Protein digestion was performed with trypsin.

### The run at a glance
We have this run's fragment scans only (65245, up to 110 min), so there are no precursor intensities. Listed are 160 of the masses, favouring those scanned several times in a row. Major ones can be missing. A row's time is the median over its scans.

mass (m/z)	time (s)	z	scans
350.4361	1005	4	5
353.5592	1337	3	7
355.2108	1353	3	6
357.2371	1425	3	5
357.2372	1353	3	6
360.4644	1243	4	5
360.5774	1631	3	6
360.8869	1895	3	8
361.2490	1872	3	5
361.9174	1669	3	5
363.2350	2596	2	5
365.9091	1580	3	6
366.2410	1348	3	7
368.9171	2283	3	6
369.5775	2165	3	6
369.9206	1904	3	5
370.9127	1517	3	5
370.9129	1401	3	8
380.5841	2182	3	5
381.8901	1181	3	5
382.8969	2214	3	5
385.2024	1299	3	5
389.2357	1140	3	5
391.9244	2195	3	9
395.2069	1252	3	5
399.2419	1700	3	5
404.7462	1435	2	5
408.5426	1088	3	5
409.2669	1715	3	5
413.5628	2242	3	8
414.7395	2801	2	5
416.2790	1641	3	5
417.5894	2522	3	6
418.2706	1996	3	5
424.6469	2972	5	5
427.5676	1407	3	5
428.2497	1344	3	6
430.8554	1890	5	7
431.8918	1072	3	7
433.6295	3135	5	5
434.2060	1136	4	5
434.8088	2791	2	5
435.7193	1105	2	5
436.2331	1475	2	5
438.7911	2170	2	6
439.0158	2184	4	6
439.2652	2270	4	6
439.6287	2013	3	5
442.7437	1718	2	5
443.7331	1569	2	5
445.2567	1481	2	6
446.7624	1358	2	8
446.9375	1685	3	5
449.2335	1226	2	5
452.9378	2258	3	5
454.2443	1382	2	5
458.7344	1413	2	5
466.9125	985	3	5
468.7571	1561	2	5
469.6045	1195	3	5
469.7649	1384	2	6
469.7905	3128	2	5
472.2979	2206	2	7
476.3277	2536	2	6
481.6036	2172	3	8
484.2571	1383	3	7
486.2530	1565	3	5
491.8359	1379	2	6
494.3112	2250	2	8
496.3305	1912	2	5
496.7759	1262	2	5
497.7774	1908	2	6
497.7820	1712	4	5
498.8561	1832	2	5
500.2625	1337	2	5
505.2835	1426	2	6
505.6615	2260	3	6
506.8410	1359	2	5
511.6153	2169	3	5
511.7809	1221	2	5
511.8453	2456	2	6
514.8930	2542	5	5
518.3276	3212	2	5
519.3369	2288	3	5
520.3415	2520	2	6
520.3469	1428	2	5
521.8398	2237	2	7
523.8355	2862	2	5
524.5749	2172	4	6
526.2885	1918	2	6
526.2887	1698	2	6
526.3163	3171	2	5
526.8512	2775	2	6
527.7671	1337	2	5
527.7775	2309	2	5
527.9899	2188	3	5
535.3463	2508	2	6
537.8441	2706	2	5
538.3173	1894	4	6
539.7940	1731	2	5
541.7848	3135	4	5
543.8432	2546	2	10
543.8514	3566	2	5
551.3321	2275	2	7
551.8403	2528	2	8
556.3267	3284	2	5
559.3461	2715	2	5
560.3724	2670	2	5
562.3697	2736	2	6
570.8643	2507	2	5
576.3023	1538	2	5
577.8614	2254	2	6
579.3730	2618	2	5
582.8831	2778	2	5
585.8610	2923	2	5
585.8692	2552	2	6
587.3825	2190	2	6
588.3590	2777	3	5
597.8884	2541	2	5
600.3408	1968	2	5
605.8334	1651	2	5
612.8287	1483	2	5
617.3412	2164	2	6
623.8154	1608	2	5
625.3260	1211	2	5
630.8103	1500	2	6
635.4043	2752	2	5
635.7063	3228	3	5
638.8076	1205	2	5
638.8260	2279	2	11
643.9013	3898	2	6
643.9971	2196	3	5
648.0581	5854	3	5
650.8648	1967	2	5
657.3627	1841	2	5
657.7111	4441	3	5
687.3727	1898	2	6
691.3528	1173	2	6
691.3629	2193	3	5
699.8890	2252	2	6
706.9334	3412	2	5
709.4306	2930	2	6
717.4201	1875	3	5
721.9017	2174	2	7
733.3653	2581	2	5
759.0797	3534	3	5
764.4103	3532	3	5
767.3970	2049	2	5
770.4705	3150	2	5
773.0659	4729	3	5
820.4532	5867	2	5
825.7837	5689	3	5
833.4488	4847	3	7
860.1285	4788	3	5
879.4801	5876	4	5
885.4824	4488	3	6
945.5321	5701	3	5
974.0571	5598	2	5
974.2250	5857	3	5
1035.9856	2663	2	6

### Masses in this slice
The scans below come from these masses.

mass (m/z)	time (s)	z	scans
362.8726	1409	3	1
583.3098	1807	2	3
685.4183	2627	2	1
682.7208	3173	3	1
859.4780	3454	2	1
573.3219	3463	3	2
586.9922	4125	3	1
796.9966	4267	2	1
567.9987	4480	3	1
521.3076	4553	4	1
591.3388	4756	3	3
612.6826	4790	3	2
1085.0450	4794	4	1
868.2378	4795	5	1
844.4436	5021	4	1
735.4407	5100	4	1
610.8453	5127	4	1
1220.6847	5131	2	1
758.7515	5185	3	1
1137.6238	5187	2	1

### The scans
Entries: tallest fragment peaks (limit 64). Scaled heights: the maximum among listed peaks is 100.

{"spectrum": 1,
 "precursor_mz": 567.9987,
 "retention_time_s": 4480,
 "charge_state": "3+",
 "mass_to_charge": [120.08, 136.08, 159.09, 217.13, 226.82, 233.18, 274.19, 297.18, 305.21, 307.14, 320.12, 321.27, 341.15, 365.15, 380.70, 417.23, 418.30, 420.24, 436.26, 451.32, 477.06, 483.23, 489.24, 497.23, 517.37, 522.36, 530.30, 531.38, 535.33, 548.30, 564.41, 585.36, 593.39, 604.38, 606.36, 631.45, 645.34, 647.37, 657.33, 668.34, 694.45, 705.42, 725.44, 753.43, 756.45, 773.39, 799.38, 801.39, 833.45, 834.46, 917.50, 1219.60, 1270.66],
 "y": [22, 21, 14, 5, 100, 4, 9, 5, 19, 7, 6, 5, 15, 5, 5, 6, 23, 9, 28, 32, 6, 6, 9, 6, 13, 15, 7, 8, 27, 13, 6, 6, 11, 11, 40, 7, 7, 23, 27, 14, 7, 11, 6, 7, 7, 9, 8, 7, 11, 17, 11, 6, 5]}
ID: (tmtpro)-QDVWLYAAK(tmtpro)
Conf.: near certain
Identified fragments: 451.32 [y1]; 647.37 [b3]; 136.08 [immonium Y]; 305.21 [cleaved tag]; 522.36 [y2]; 159.09 [immonium W]; 548.30 [b2]; 833.45 [b4]; 593.39 [y3]; 756.45 [y4]

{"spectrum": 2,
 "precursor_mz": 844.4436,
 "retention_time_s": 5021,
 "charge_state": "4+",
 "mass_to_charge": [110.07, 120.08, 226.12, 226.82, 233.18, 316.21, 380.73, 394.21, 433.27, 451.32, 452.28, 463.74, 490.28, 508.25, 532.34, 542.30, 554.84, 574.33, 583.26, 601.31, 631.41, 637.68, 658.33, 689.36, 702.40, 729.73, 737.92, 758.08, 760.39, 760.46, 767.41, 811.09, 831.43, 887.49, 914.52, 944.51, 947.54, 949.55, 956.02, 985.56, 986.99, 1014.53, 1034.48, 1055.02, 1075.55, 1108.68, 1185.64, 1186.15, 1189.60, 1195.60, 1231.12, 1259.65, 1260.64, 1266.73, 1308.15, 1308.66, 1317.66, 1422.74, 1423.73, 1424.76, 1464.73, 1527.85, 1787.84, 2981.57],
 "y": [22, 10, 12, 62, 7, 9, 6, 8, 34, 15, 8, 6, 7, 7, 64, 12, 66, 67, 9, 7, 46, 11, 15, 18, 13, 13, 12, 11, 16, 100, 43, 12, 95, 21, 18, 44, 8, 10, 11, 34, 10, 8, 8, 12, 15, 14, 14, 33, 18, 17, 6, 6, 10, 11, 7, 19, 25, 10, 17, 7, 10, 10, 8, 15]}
ID: (tmtpro)-QVVEPGAPALHAIADHFGANMIAADGTLQR
Conf.: near certain
Identified fragments: 760.46 [b4]; 831.43 [y8]; 574.33 [y5]; 532.34 [b2]; 631.41 [b3]; 944.51 [y9]; 767.41 [b20 3+]; 433.27 [b1]; 985.56 [b7]; 1317.66 [y13]; 110.07 [immonium H]; 887.49 [b15 2+]; 1308.66 [y26 2+ isotope]; 914.52 [b6]; 1189.60 [y11]; 689.36 [y6]; 1195.60 [y23 2+]; 760.39 [y7]; 1075.55 [y10]; 702.40 [b11 2+]; 226.12 [internal-PGA]; 1055.02 [y20 2+]; 737.92 [b12 2+]; 811.09 [b21 3+]; 637.68 [b16 3+]; 1266.73 [b10]; 956.02 [b16 2+]; 1260.64 [y12]; 1464.73 [y14]; 120.08 [immonium F]; 1787.84 [y17]; 394.21 [internal-PGAPA]; 1308.15 [y26 2+]; 490.28 [internal-PALHA]; 1231.12 [y24 2+]; 1259.65 [y25 2+]

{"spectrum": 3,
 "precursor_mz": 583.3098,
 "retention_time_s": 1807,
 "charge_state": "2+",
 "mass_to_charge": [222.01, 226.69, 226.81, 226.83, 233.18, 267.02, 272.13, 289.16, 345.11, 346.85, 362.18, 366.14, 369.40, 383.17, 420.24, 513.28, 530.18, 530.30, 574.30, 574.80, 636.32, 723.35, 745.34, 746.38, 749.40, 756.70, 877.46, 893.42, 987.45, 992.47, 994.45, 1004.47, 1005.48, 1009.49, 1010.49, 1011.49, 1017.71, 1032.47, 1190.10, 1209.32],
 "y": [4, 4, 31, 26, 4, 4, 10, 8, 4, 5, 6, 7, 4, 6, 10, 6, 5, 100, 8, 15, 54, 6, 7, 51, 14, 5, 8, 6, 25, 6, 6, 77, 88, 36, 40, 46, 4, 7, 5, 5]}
ID: (tmtpro)-DTDLQNR
Conf.: very likely
Identified fragments: 530.30 [y4]; 636.32 [b3]; 746.38 [y6]; 574.80 [precursor-NH3 2+]; 749.40 [b4]; 420.24 [b1]; 272.13 [y2-NH3]; 877.46 [b5]; 289.16 [y2]; 574.30 [precursor-H2O 2+]; 513.28 [y4-NH3]

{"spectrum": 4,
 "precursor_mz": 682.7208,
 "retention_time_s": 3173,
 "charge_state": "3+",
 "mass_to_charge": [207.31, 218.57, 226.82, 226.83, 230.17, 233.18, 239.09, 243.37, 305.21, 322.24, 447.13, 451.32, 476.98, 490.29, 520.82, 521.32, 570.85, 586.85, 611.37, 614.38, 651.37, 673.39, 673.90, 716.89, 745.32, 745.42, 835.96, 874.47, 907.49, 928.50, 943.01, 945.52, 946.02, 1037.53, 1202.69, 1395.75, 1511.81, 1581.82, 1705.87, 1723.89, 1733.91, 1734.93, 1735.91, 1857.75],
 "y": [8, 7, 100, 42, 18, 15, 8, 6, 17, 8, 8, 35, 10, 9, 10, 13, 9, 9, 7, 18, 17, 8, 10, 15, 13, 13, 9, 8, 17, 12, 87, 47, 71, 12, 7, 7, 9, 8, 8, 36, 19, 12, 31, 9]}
ID: (tmtpro)-ANSK(tmtpro)YEMYK(tmtpro)
Conf.: near certain
Identified fragments: 451.32 [y1]; 614.38 [y2]; 305.21 [cleaved tag]; 651.37 [b6 2+]; 716.89 [b7 2+]; 745.42 [y3]; 1037.53 [y5]; 586.85 [b5 2+]; 490.29 [b2]; 835.96 [y8 2+]; 874.47 [y4]

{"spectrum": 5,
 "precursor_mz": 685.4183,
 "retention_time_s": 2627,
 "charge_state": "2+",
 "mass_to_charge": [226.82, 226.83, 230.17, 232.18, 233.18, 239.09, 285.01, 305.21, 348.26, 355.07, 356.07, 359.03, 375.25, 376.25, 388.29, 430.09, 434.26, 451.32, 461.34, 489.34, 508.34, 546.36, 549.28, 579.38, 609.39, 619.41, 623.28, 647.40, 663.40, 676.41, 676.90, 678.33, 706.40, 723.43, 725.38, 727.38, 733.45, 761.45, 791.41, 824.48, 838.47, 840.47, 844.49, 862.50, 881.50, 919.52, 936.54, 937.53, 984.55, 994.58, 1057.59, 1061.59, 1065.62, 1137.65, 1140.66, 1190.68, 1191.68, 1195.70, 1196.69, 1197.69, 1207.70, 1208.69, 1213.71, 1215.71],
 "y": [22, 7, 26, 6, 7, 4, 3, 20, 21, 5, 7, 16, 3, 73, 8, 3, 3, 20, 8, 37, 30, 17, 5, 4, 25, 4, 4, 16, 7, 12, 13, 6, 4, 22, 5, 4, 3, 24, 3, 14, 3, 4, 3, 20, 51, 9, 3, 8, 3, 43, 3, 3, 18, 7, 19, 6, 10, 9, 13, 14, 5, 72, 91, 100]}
ID: (tmtpro)-ALGTNTGK(tmtpro)
Conf.: near certain
Identified fragments: 376.25 [b1]; 881.50 [y6]; 994.58 [y7]; 489.34 [b2]; 508.34 [y2]; 609.39 [y3]; 761.45 [b5]; 723.43 [y4]; 348.26 [a1]; 305.21 [cleaved tag]; 862.50 [b6]; 451.32 [y1]; 546.36 [b3]; 647.40 [b4]; 824.48 [y5]; 676.90 [precursor-NH3 2+]; 676.41 [precursor-H2O 2+]; 919.52 [b7]; 461.34 [a2]; 619.41 [a4]; 706.40 [y4-NH3]; 733.45 [a5]; 844.49 [b6-H2O]

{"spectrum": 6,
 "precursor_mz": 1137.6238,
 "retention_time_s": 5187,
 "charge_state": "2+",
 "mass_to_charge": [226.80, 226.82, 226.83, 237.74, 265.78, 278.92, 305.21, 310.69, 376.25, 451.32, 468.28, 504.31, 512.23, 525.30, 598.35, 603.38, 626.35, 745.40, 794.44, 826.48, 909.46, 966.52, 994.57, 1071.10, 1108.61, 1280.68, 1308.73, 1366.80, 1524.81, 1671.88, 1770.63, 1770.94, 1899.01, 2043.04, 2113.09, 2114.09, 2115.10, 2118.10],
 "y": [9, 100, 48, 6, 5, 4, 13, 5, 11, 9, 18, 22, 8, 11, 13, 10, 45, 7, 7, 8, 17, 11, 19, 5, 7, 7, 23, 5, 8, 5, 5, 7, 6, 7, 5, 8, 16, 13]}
ID: (tmtpro)-AQVFTDSLNPAPLEALAGR
Conf.: very likely
Identified fragments: 1308.73 [y13]; 504.31 [b2]; 994.57 [y10]; 305.21 [cleaved tag]; 966.52 [b6]; 376.25 [b1]; 603.38 [b3]; 826.48 [y8]; 1524.81 [y15]; 1770.94 [y17]; 1108.61 [y11]; 1280.68 [b9]; 1899.01 [y18]; 1671.88 [y16]

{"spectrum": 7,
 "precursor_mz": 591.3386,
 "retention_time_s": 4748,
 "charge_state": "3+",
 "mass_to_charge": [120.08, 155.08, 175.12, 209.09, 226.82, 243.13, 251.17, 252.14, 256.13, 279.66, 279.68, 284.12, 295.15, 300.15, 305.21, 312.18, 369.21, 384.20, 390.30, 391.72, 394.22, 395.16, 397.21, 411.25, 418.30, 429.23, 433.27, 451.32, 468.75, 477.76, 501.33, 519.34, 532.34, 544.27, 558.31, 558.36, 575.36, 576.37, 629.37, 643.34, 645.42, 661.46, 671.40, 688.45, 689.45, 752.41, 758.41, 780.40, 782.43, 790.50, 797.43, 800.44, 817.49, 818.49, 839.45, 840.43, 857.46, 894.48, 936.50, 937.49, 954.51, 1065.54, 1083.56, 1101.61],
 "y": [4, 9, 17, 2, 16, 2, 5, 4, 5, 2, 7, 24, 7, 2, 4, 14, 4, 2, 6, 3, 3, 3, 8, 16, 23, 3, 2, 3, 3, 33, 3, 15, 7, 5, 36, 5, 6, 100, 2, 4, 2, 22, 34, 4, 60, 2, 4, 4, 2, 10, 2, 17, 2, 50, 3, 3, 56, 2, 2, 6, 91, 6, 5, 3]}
ID: (tmtpro)-LTGLEPGELFVHR
Conf.: near certain
Identified fragments: 576.37 [b3]; 954.51 [y8]; 689.45 [b4]; 857.46 [y7]; 818.49 [b5]; 558.31 [y4]; 671.40 [y5]; 477.76 [y8 2+]; 284.12 [internal-EPG]; 418.30 [b1]; 661.46 [a4]; 175.12 [y1]; 800.44 [y6]; 411.25 [y3]; 519.34 [b2]; 312.18 [y2]; 790.50 [a5]; 155.08 [internal-PG]; 397.21 [internal-GLEP]; 295.15 [y2-NH3]; 937.49 [y8-NH3]; 390.30 [a1]; 1065.54 [y9-H2O]; 558.36 [b3-H2O]; 1083.56 [y9]; 544.27 [internal-PGELF]; 305.21 [cleaved tag]; 120.08 [immonium F]; 643.34 [internal-PGELFV]; 468.75 [y8-H2O 2+]; 501.33 [b2-H2O]; 840.43 [y7-NH3]; 391.72 [y6-H2O 2+]; 429.23 [y7 2+]; 394.22 [y3-NH3]; 839.45 [y7-H2O]; 1101.61 [b8]; 243.13 [internal-LE]; 300.15 [internal-GLE]; 279.66 [y4 2+]; 782.43 [y6-H2O]; 384.20 [internal-FVH]; 936.50 [y8-H2O]

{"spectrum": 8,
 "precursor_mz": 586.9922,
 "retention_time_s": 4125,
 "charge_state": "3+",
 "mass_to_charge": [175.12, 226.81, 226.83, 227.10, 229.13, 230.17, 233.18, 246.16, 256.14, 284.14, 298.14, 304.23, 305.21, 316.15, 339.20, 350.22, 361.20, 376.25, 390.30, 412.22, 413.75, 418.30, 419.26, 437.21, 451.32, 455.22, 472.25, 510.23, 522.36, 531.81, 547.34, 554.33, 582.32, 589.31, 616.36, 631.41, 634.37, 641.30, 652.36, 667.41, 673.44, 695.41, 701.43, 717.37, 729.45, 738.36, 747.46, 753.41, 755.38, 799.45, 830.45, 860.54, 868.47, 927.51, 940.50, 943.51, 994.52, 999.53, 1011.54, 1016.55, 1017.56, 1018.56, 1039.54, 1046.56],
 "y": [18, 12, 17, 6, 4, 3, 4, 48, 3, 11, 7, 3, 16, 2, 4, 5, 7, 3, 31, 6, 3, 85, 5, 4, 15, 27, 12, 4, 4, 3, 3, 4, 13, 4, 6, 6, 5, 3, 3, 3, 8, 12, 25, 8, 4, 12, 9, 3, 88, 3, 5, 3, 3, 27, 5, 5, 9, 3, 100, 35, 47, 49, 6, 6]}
ID: (tmtpro)-NYIHPLQVEWR
Conf.: very likely
Identified fragments: 927.51 [y7]; 175.12 [y1]; 305.21 [cleaved tag]; 582.32 [b2]; 695.41 [b3]; 717.37 [y5]; 361.20 [y2]; 1046.56 [y8-H2O]; 419.26 [b1]; 830.45 [y6]; 589.31 [y4]; 554.33 [a2]; 667.41 [a3]

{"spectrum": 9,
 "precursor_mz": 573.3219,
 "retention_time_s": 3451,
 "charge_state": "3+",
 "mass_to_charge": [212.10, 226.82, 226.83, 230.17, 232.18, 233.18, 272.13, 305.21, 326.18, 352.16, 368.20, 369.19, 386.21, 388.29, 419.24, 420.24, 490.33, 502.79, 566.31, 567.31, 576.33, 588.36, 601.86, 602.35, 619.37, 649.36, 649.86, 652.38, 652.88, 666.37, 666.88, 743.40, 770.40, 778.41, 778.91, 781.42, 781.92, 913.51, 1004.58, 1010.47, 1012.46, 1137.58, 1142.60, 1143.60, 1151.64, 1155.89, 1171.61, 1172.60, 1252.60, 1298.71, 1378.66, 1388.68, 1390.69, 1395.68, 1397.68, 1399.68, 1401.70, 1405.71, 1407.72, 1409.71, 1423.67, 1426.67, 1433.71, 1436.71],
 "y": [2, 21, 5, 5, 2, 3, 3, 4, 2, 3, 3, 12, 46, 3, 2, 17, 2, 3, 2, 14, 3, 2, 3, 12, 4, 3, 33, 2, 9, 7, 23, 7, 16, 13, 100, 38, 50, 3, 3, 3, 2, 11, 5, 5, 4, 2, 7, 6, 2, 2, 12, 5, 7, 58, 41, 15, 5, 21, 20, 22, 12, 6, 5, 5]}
ID: (tmtpro)-DFFGK(tmtpro)EPNR
Conf.: near certain
Identified fragments: 386.21 [y3]; 649.86 [y8 2+]; 666.88 [b6 2+]; 420.24 [b1]; 567.31 [b2]; 369.19 [y3-NH3]; 602.35 [b5 2+]; 305.21 [cleaved tag]; 1151.64 [y7]; 619.37 [internal-GK(tmtpro)E]; 272.13 [y2-NH3]; 1004.58 [y6]; 368.20 [y3-H2O]; 576.33 [y7 2+]; 502.79 [y6 2+]; 1298.71 [y8]

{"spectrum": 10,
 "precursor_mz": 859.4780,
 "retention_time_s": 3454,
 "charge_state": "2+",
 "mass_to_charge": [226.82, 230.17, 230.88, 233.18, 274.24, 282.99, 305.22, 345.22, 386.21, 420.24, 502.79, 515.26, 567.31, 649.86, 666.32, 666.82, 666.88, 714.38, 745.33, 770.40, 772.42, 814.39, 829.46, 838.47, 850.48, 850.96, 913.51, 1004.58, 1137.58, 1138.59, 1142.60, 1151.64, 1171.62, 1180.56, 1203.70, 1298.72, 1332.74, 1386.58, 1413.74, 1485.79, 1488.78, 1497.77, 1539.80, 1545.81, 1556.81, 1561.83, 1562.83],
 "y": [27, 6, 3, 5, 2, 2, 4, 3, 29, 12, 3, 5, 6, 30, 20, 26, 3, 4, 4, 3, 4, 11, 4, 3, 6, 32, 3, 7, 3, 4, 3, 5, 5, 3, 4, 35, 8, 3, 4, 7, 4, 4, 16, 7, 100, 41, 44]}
The same neutral mass as scan 9, at another charge and at about the same time. The peaks in common include scan 9's b2, b6 2+, y3, y6, y6 2+, y7, y8 and y8 2+.
ID: (tmtpro)-DFFGK(tmtpro)EPNR
Conf.: near certain
Identified fragments: 1298.72 [y8]; 850.96 [precursor-NH3 2+]; 649.86 [y8 2+]; 386.21 [y3]; 420.24 [b1]; 1332.74 [b6]; 1004.58 [y6]; 850.48 [precursor-H2O 2+]; 567.31 [b2]; 515.26 [y4]; 1151.64 [y7]; 1203.70 [b5]; 305.22 [cleaved tag]; 714.38 [b3]; 772.42 [b8 2+]; 666.88 [b6 2+]; 502.79 [y6 2+]

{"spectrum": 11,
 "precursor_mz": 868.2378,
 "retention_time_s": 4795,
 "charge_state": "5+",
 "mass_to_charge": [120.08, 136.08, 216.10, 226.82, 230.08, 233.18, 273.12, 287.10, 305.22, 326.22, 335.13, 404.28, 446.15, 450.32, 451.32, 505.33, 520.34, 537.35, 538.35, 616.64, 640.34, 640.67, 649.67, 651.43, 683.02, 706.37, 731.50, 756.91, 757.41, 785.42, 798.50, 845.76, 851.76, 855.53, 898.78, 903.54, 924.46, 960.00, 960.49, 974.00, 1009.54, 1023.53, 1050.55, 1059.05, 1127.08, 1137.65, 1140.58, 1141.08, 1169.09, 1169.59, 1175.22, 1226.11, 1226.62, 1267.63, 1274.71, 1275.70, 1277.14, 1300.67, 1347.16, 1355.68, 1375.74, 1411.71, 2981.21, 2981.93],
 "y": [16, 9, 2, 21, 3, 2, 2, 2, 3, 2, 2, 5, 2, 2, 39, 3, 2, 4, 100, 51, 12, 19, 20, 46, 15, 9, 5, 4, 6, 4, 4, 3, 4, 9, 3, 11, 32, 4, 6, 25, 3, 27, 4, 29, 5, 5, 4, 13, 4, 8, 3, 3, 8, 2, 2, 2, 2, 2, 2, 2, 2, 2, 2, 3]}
ID: (tmtpro)-VTLLGDYAHTHGYDVVAYGNTGTQAQTDNDGFLSK(tmtpro)
Conf.: near certain
Identified fragments: 538.35 [y2]; 616.64 [b14 3+]; 651.43 [y3]; 451.32 [y1]; 924.46 [b14 2+]; 1059.05 [b17 2+]; 1023.53 [b16 2+]; 974.00 [b15 2+]; 649.67 [b15 3+]; 120.08 [immonium F]; 903.54 [b6]; 706.37 [b17 3+]; 855.53 [y5]; 136.08 [immonium Y]; 1169.59 [b19 2+ isotope]; 1226.62 [b20 2+ isotope]; 757.41 [b11 2+ isotope]; 1137.65 [b8]; 404.28 [b1]; 731.50 [b4]; 798.50 [y4]; 756.91 [b11 2+]; 1169.09 [b19 2+]; 1140.58 [b18 2+]; 785.42 [b12 2+]; 505.33 [b2]; 230.08 [internal-DN]; 305.22 [cleaved tag]; 1226.11 [b20 2+]; 1347.16 [b23-NH3 2+]; 1267.63 [b21-H2O 2+]; 326.22 [y3 2+]; 520.34 [y2-H2O]; 273.12 [internal-GNT]; 1375.74 [b10]; 1300.67 [y9]; 446.15 [internal-TDND]; 1411.71 [y10-NH3]; 1355.68 [b23 2+]; 287.10 [internal-NDG]; 335.13 [internal-YGN]; 1274.71 [b9]; 216.10 [internal-NT]

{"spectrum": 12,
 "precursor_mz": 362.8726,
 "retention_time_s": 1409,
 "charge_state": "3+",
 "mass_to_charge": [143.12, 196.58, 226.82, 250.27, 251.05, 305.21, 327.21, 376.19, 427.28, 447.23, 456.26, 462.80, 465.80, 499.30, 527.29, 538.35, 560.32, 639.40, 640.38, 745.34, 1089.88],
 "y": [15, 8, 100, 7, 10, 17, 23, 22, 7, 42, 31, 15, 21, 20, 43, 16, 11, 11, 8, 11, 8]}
ID: ARVEALANSR
Conf.: near certain
Identified fragments: 527.29 [b5]; 447.23 [y4]; 456.26 [b4]; 327.21 [b3]; 376.19 [y3]; 499.30 [a5]; 560.32 [y5]; 640.38 [b6]

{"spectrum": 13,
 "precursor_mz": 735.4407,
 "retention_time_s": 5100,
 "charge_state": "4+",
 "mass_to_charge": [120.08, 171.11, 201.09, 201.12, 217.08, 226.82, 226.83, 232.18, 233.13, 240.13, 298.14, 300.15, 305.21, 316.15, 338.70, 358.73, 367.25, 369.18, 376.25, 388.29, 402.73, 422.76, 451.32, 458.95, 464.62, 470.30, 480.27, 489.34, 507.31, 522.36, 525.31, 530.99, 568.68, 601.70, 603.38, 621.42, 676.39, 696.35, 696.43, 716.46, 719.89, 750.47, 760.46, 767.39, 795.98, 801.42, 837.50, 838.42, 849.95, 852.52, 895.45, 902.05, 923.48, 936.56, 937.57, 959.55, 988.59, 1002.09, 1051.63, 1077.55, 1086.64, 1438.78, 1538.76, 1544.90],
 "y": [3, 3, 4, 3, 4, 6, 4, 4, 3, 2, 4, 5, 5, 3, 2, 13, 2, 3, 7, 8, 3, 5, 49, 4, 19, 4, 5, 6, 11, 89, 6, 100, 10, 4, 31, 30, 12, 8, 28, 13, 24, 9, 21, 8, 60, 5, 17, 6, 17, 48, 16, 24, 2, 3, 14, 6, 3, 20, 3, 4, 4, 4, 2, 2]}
ID: (tmtpro)-ALNLQDK(tmtpro)QAIVAEVSEVAK(tmtpro)
Conf.: near certain
Identified fragments: 522.36 [y2]; 795.98 [b9 2+]; 451.32 [y1]; 852.52 [b10 2+]; 603.38 [b3]; 621.42 [y3]; 696.43 [b7 2+]; 902.05 [b11 2+]; 760.46 [b8 2+]; 1002.09 [b13 2+]; 837.50 [y5]; 937.57 [b12 2+]; 716.46 [b4]; 676.39 [internal-QDK(tmtpro)]; 750.47 [y4]; 376.25 [b1]; 489.34 [b2]; 959.55 [b6]; 305.21 [cleaved tag]; 300.15 [internal-VAE]; 217.08 [internal-SE]; 298.14 [internal-EVS-H2O]; 201.09 [internal-AE]; 316.15 [internal-EVS]; 1051.63 [b14 2+]; 171.11 [internal-VA]; 936.56 [y6]
Probably mixed in: (tmtpro)-EFDAAGISFPYPQMDVNFK(tmtpro)R/4 at m/z 735.89, with 696.35 [b3]; 767.39 [b4]; 838.42 [b5]; 895.45 [b6]; 1438.78 [y9]

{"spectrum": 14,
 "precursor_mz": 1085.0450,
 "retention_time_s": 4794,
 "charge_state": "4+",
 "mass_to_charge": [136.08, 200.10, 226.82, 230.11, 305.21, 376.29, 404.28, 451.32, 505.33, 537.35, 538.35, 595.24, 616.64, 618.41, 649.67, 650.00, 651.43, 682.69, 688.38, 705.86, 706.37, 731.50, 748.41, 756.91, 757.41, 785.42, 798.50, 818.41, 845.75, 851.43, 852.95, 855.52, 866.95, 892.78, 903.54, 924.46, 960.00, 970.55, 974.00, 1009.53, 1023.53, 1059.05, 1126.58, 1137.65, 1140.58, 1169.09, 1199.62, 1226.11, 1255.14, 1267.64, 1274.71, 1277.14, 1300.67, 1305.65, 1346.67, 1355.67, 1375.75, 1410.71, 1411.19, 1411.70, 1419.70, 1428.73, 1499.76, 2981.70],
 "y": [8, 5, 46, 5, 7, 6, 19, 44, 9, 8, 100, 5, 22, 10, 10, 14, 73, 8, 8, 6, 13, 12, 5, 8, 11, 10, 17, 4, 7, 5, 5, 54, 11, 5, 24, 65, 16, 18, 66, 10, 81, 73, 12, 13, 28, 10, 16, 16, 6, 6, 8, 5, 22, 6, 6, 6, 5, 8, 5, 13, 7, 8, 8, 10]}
Same neutral mass as scan 11, at another charge and at about the same time. Recurring here: scan 11's b20 2+, b23 2+, y1, y2, y3, y4, y5 and y9.
ID: (tmtpro)-VTLLGDYAHTHGYDVVAYGNTGTQAQTDNDGFLSK(tmtpro)
Conf.: near certain
Identified fragments: 538.35 [y2]; 1023.53 [b16 2+]; 651.43 [y3]; 1059.05 [b17 2+]; 974.00 [b15 2+]; 924.46 [b14 2+]; 855.52 [y5]; 451.32 [y1]; 1140.58 [b18 2+]; 903.54 [b6]; 616.64 [b14 3+]; 1300.67 [y9]; 404.28 [b1]; 970.55 [y6]; 798.50 [y4]; 1226.11 [b20 2+]; 1199.62 [y8]; 650.00 [b15 3+ isotope]; 1137.65 [b8]; 706.37 [b17 3+]; 1411.70 [y10-NH3]; 731.50 [b4]; 866.95 [b13 2+]; 757.41 [b11 2+ isotope]; 618.41 [b3]; 785.42 [b12 2+]; 1169.09 [b19 2+]; 649.67 [b15 3+]; 505.33 [b2]; 682.69 [b16 3+]; 1274.71 [b9]; 1499.76 [y11]; 688.38 [b10 2+]; 1428.73 [y10]; 756.91 [b11 2+]; 136.08 [immonium Y]; 1410.71 [y10-H2O]; 1419.70 [b24 2+]; 305.21 [cleaved tag]; 1267.64 [b21-H2O 2+]; 1355.67 [b23 2+]; 376.29 [a1]; 1346.67 [b23-H2O 2+]; 705.86 [y10-H2O 2+]; 1411.19 [b24-NH3 2+]; 851.43 [b21 3+]; 200.10 [internal-QA]; 1375.75 [b10]; 230.11 [internal-TQ]

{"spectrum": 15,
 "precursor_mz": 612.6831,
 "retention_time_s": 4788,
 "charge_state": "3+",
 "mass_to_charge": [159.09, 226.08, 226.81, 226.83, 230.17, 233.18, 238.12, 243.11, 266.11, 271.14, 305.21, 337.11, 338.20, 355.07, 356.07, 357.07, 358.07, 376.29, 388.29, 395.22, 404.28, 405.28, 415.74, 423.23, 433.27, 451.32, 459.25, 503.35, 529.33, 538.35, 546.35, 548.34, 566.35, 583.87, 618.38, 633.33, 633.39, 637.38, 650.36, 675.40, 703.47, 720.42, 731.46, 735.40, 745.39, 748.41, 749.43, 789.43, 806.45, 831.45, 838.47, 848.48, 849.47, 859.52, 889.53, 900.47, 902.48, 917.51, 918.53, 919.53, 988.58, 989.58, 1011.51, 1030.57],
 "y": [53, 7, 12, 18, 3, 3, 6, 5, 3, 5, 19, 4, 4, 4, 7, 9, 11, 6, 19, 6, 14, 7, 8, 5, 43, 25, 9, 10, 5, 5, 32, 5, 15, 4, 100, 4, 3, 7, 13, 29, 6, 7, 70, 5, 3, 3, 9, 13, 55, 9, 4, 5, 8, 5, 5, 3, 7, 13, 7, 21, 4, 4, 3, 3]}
ID: (tmtpro)-QLENQLGVNLFTR
Conf.: near certain
Identified fragments: 806.45 [y7]; 433.27 [b1]; 546.35 [b2]; 675.40 [b3]; 919.53 [y8]; 305.21 [cleaved tag]; 789.43 [b4]; 650.36 [y5]; 749.43 [y6]; 405.28 [a1]; 529.33 [b2-NH3]; 423.23 [y3]; 271.14 [internal-GVN]; 633.33 [y5-NH3]; 900.47 [b5-NH3]

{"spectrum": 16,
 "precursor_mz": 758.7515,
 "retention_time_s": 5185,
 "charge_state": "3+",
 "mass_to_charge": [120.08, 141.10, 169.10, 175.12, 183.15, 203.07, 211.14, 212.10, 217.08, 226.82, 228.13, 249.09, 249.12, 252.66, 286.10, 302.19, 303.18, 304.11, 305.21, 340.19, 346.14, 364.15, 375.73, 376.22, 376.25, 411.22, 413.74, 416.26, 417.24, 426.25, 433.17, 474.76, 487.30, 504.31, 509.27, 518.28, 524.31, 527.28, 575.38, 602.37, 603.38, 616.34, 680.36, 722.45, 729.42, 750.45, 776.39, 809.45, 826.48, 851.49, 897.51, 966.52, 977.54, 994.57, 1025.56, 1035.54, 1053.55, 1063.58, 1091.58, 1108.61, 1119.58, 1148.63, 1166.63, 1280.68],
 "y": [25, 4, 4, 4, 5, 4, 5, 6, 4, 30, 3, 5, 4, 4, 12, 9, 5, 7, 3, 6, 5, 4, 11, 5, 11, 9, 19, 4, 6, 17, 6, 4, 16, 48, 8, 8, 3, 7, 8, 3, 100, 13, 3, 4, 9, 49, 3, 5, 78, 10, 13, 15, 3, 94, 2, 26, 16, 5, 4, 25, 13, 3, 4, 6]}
Same neutral mass as scan 6, in a different charge state and at about the same time. Shared peaks include scan 6's b1, b2, b3, b6, b9, y8, y10 and y11.
ID: (tmtpro)-AQVFTDSLNPAPLEALAGR
Conf.: near certain
Identified fragments: 603.38 [b3]; 994.57 [y10]; 826.48 [y8]; 750.45 [b4]; 504.31 [b2]; 1035.54 [b7-H2O]; 1108.61 [y11]; 120.08 [immonium F]; 413.74 [y8 2+]; 1053.55 [b7]; 487.30 [y5]; 966.52 [b6]; 897.51 [y9]; 616.34 [y6]; 286.10 [internal-TDS-H2O]; 376.25 [b1]; 851.49 [b5]; 729.42 [y7]; 411.22 [internal-APLE]; 575.38 [a3]; 304.11 [internal-TDS]; 340.19 [internal-PLE]; 1280.68 [b9]; 212.10 [internal-NP]; 183.15 [internal-PL-CO]; 346.14 [internal-FTD-H2O]; 303.18 [y3]; 809.45 [y8-NH3]; 211.14 [internal-PL]; 416.26 [y4]; 1166.63 [b8]; 249.12 [internal-FT]; 1091.58 [y11-NH3]; 364.15 [internal-FTD]; 169.10 [internal-PA]; 722.45 [a4]; 203.07 [internal-DS]; 141.10 [internal-PA-CO]; 175.12 [y1]; 217.08 [internal-TD]; 524.31 [internal-PLEAL]; 228.13 [internal-QV]; 977.54 [y10-NH3]; 1148.63 [b8-H2O]; 305.21 [cleaved tag]; 1025.56 [a7]

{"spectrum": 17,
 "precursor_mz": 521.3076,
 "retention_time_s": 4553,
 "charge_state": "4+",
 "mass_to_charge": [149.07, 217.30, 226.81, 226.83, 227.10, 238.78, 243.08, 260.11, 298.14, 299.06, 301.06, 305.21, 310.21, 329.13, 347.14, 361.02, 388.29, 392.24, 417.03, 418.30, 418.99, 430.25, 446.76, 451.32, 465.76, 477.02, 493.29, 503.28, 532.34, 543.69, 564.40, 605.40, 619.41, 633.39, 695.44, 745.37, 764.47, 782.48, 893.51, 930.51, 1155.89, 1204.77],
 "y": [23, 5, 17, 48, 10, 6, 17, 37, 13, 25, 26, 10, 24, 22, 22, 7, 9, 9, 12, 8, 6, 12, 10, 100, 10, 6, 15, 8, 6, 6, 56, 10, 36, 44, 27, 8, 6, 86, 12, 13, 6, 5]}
ID: (tmtpro)-ASGLPEAYVASLPAK(tmtpro)
Conf.: very likely
Identified fragments: 451.32 [y1]; 633.39 [b4]; 619.41 [y3]; 310.21 [y3 2+]; 298.14 [internal-PEA]; 930.51 [b7]; 605.40 [a4]; 305.21 [cleaved tag]

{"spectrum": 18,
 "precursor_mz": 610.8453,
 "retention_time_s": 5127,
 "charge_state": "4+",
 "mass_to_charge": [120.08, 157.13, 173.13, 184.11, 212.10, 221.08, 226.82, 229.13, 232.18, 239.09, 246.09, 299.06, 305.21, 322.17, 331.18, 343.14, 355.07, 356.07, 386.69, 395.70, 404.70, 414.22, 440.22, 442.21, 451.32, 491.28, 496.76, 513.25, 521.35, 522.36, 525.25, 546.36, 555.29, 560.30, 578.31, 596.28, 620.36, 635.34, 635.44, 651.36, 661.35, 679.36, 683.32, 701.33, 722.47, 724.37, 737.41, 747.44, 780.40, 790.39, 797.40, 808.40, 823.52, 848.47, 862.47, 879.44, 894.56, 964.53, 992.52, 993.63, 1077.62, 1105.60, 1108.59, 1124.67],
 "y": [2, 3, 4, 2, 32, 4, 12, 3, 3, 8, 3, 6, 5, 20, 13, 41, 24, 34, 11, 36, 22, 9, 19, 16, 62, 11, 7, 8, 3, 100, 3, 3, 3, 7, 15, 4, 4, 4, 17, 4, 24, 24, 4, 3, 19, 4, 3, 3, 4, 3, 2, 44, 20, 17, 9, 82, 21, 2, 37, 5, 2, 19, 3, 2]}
ID: (tmtpro)-GESTEALLPNMVATSLAK(tmtpro)
Conf.: near certain
Identified fragments: 522.36 [y2]; 879.44 [b6]; 451.32 [y1]; 808.40 [b5]; 343.14 [internal-PNM]; 992.52 [b7]; 212.10 [internal-PN]; 661.35 [b4-H2O]; 679.36 [b4]; 894.56 [y6]; 823.52 [y5]; 722.47 [y4]; 1105.60 [b8]; 635.44 [y3]; 442.21 [internal-PNMV]; 578.31 [b3]; 491.28 [b2]; 513.25 [internal-PNMVA]; 560.30 [b3-H2O]; 305.21 [cleaved tag]; 993.63 [y7]; 780.40 [a5]; 651.36 [a4]; 790.39 [b5-H2O]; 246.09 [internal-NM]; 1124.67 [y8]; 964.53 [a7]; 184.11 [internal-PN-CO]; 1077.62 [a8]

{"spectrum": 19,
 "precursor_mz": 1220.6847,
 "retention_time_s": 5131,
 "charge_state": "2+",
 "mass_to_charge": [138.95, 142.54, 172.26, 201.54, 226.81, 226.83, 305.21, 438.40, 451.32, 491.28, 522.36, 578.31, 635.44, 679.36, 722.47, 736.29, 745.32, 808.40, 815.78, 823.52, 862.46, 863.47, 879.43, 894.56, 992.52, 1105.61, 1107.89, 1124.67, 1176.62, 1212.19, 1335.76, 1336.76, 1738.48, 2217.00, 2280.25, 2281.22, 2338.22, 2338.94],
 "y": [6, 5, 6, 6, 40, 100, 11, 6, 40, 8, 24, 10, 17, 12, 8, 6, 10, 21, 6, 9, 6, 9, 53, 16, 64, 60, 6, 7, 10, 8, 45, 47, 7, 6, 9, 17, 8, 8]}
The same neutral mass as scan 18, at another charge and at about the same time. Recurring here: that scan's b8, y1, y2, y3, y4, y5, y6 and y8.
ID: (tmtpro)-GESTEALLPNMVATSLAK(tmtpro)
Conf.: near certain
Identified fragments: 992.52 [b7]; 1105.61 [b8]; 879.43 [b6]; 1336.76 [y10 isotope]; 1335.76 [y10]; 451.32 [y1]; 522.36 [y2]; 808.40 [b5]; 635.44 [y3]; 894.56 [y6]; 679.36 [b4]; 305.21 [cleaved tag]; 578.31 [b3]; 823.52 [y5]; 491.28 [b2]; 722.47 [y4]; 1124.67 [y8]

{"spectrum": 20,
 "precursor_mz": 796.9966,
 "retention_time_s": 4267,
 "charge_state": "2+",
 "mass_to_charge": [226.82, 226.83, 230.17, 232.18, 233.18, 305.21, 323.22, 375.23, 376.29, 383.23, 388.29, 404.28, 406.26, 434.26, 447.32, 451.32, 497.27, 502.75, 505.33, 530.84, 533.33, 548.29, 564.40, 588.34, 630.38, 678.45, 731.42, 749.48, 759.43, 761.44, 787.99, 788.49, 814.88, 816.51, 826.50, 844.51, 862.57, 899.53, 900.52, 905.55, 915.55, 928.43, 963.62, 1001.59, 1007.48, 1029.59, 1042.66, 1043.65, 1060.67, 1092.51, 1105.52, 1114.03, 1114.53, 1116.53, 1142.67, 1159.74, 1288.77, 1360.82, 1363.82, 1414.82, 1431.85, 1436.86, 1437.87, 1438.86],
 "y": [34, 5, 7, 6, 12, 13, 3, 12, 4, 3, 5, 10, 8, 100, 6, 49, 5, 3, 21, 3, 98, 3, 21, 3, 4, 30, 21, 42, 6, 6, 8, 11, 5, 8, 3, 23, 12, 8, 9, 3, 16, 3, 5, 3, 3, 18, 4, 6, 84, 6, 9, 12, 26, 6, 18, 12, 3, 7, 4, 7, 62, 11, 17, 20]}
ID: (tmtpro)-EVPTIANLK(tmtpro)
Conf.: near certain
Identified fragments: 434.26 [b1]; 533.33 [b2]; 1060.67 [y7]; 451.32 [y1]; 749.48 [y4]; 678.45 [y3]; 844.51 [b5]; 731.42 [b4]; 564.40 [y2]; 505.33 [a2]; 1142.67 [b8]; 1029.59 [b7]; 915.55 [b6]; 305.21 [cleaved tag]; 862.57 [y5]; 1159.74 [y8]; 788.49 [precursor-NH3 2+]; 406.26 [a1]; 816.51 [a5]; 787.99 [precursor-H2O 2+]; 1043.65 [y7-NH3]; 497.27 [internal-PTIAN]; 963.62 [y6]; 1042.66 [y7-H2O]; 630.38 [b3]; 1001.59 [a7]; 383.23 [internal-PTIA]; 826.50 [b5-H2O]; 530.84 [y7 2+]

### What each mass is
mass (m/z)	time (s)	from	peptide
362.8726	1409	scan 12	ARVEALANSR
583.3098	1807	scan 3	(tmtpro)-DTDLQNR
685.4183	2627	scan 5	(tmtpro)-ALGTNTGK(tmtpro)
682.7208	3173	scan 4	(tmtpro)-ANSK(tmtpro)YEMYK(tmtpro)
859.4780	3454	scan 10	(tmtpro)-DFFGK(tmtpro)EPNR
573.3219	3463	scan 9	(tmtpro)-DFFGK(tmtpro)EPNR
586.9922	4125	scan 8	(tmtpro)-NYIHPLQVEWR
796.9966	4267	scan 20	(tmtpro)-EVPTIANLK(tmtpro)
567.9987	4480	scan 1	(tmtpro)-QDVWLYAAK(tmtpro)
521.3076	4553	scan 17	(tmtpro)-ASGLPEAYVASLPAK(tmtpro)
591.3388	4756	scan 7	(tmtpro)-LTGLEPGELFVHR
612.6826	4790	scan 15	(tmtpro)-QLENQLGVNLFTR
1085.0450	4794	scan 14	(tmtpro)-VTLLGDYAHTHGYDVVAYGNTGTQAQTDNDGFLSK(tmtpro)
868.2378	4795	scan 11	(tmtpro)-VTLLGDYAHTHGYDVVAYGNTGTQAQTDNDGFLSK(tmtpro)
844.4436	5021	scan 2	(tmtpro)-QVVEPGAPALHAIADHFGANMIAADGTLQR
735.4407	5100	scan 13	(tmtpro)-ALNLQDK(tmtpro)QAIVAEVSEVAK(tmtpro)
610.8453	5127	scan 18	(tmtpro)-GESTEALLPNMVATSLAK(tmtpro)
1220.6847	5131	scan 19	(tmtpro)-GESTEALLPNMVATSLAK(tmtpro)
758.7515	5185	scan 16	(tmtpro)-AQVFTDSLNPAPLEALAGR
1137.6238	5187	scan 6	(tmtpro)-AQVFTDSLNPAPLEALAGR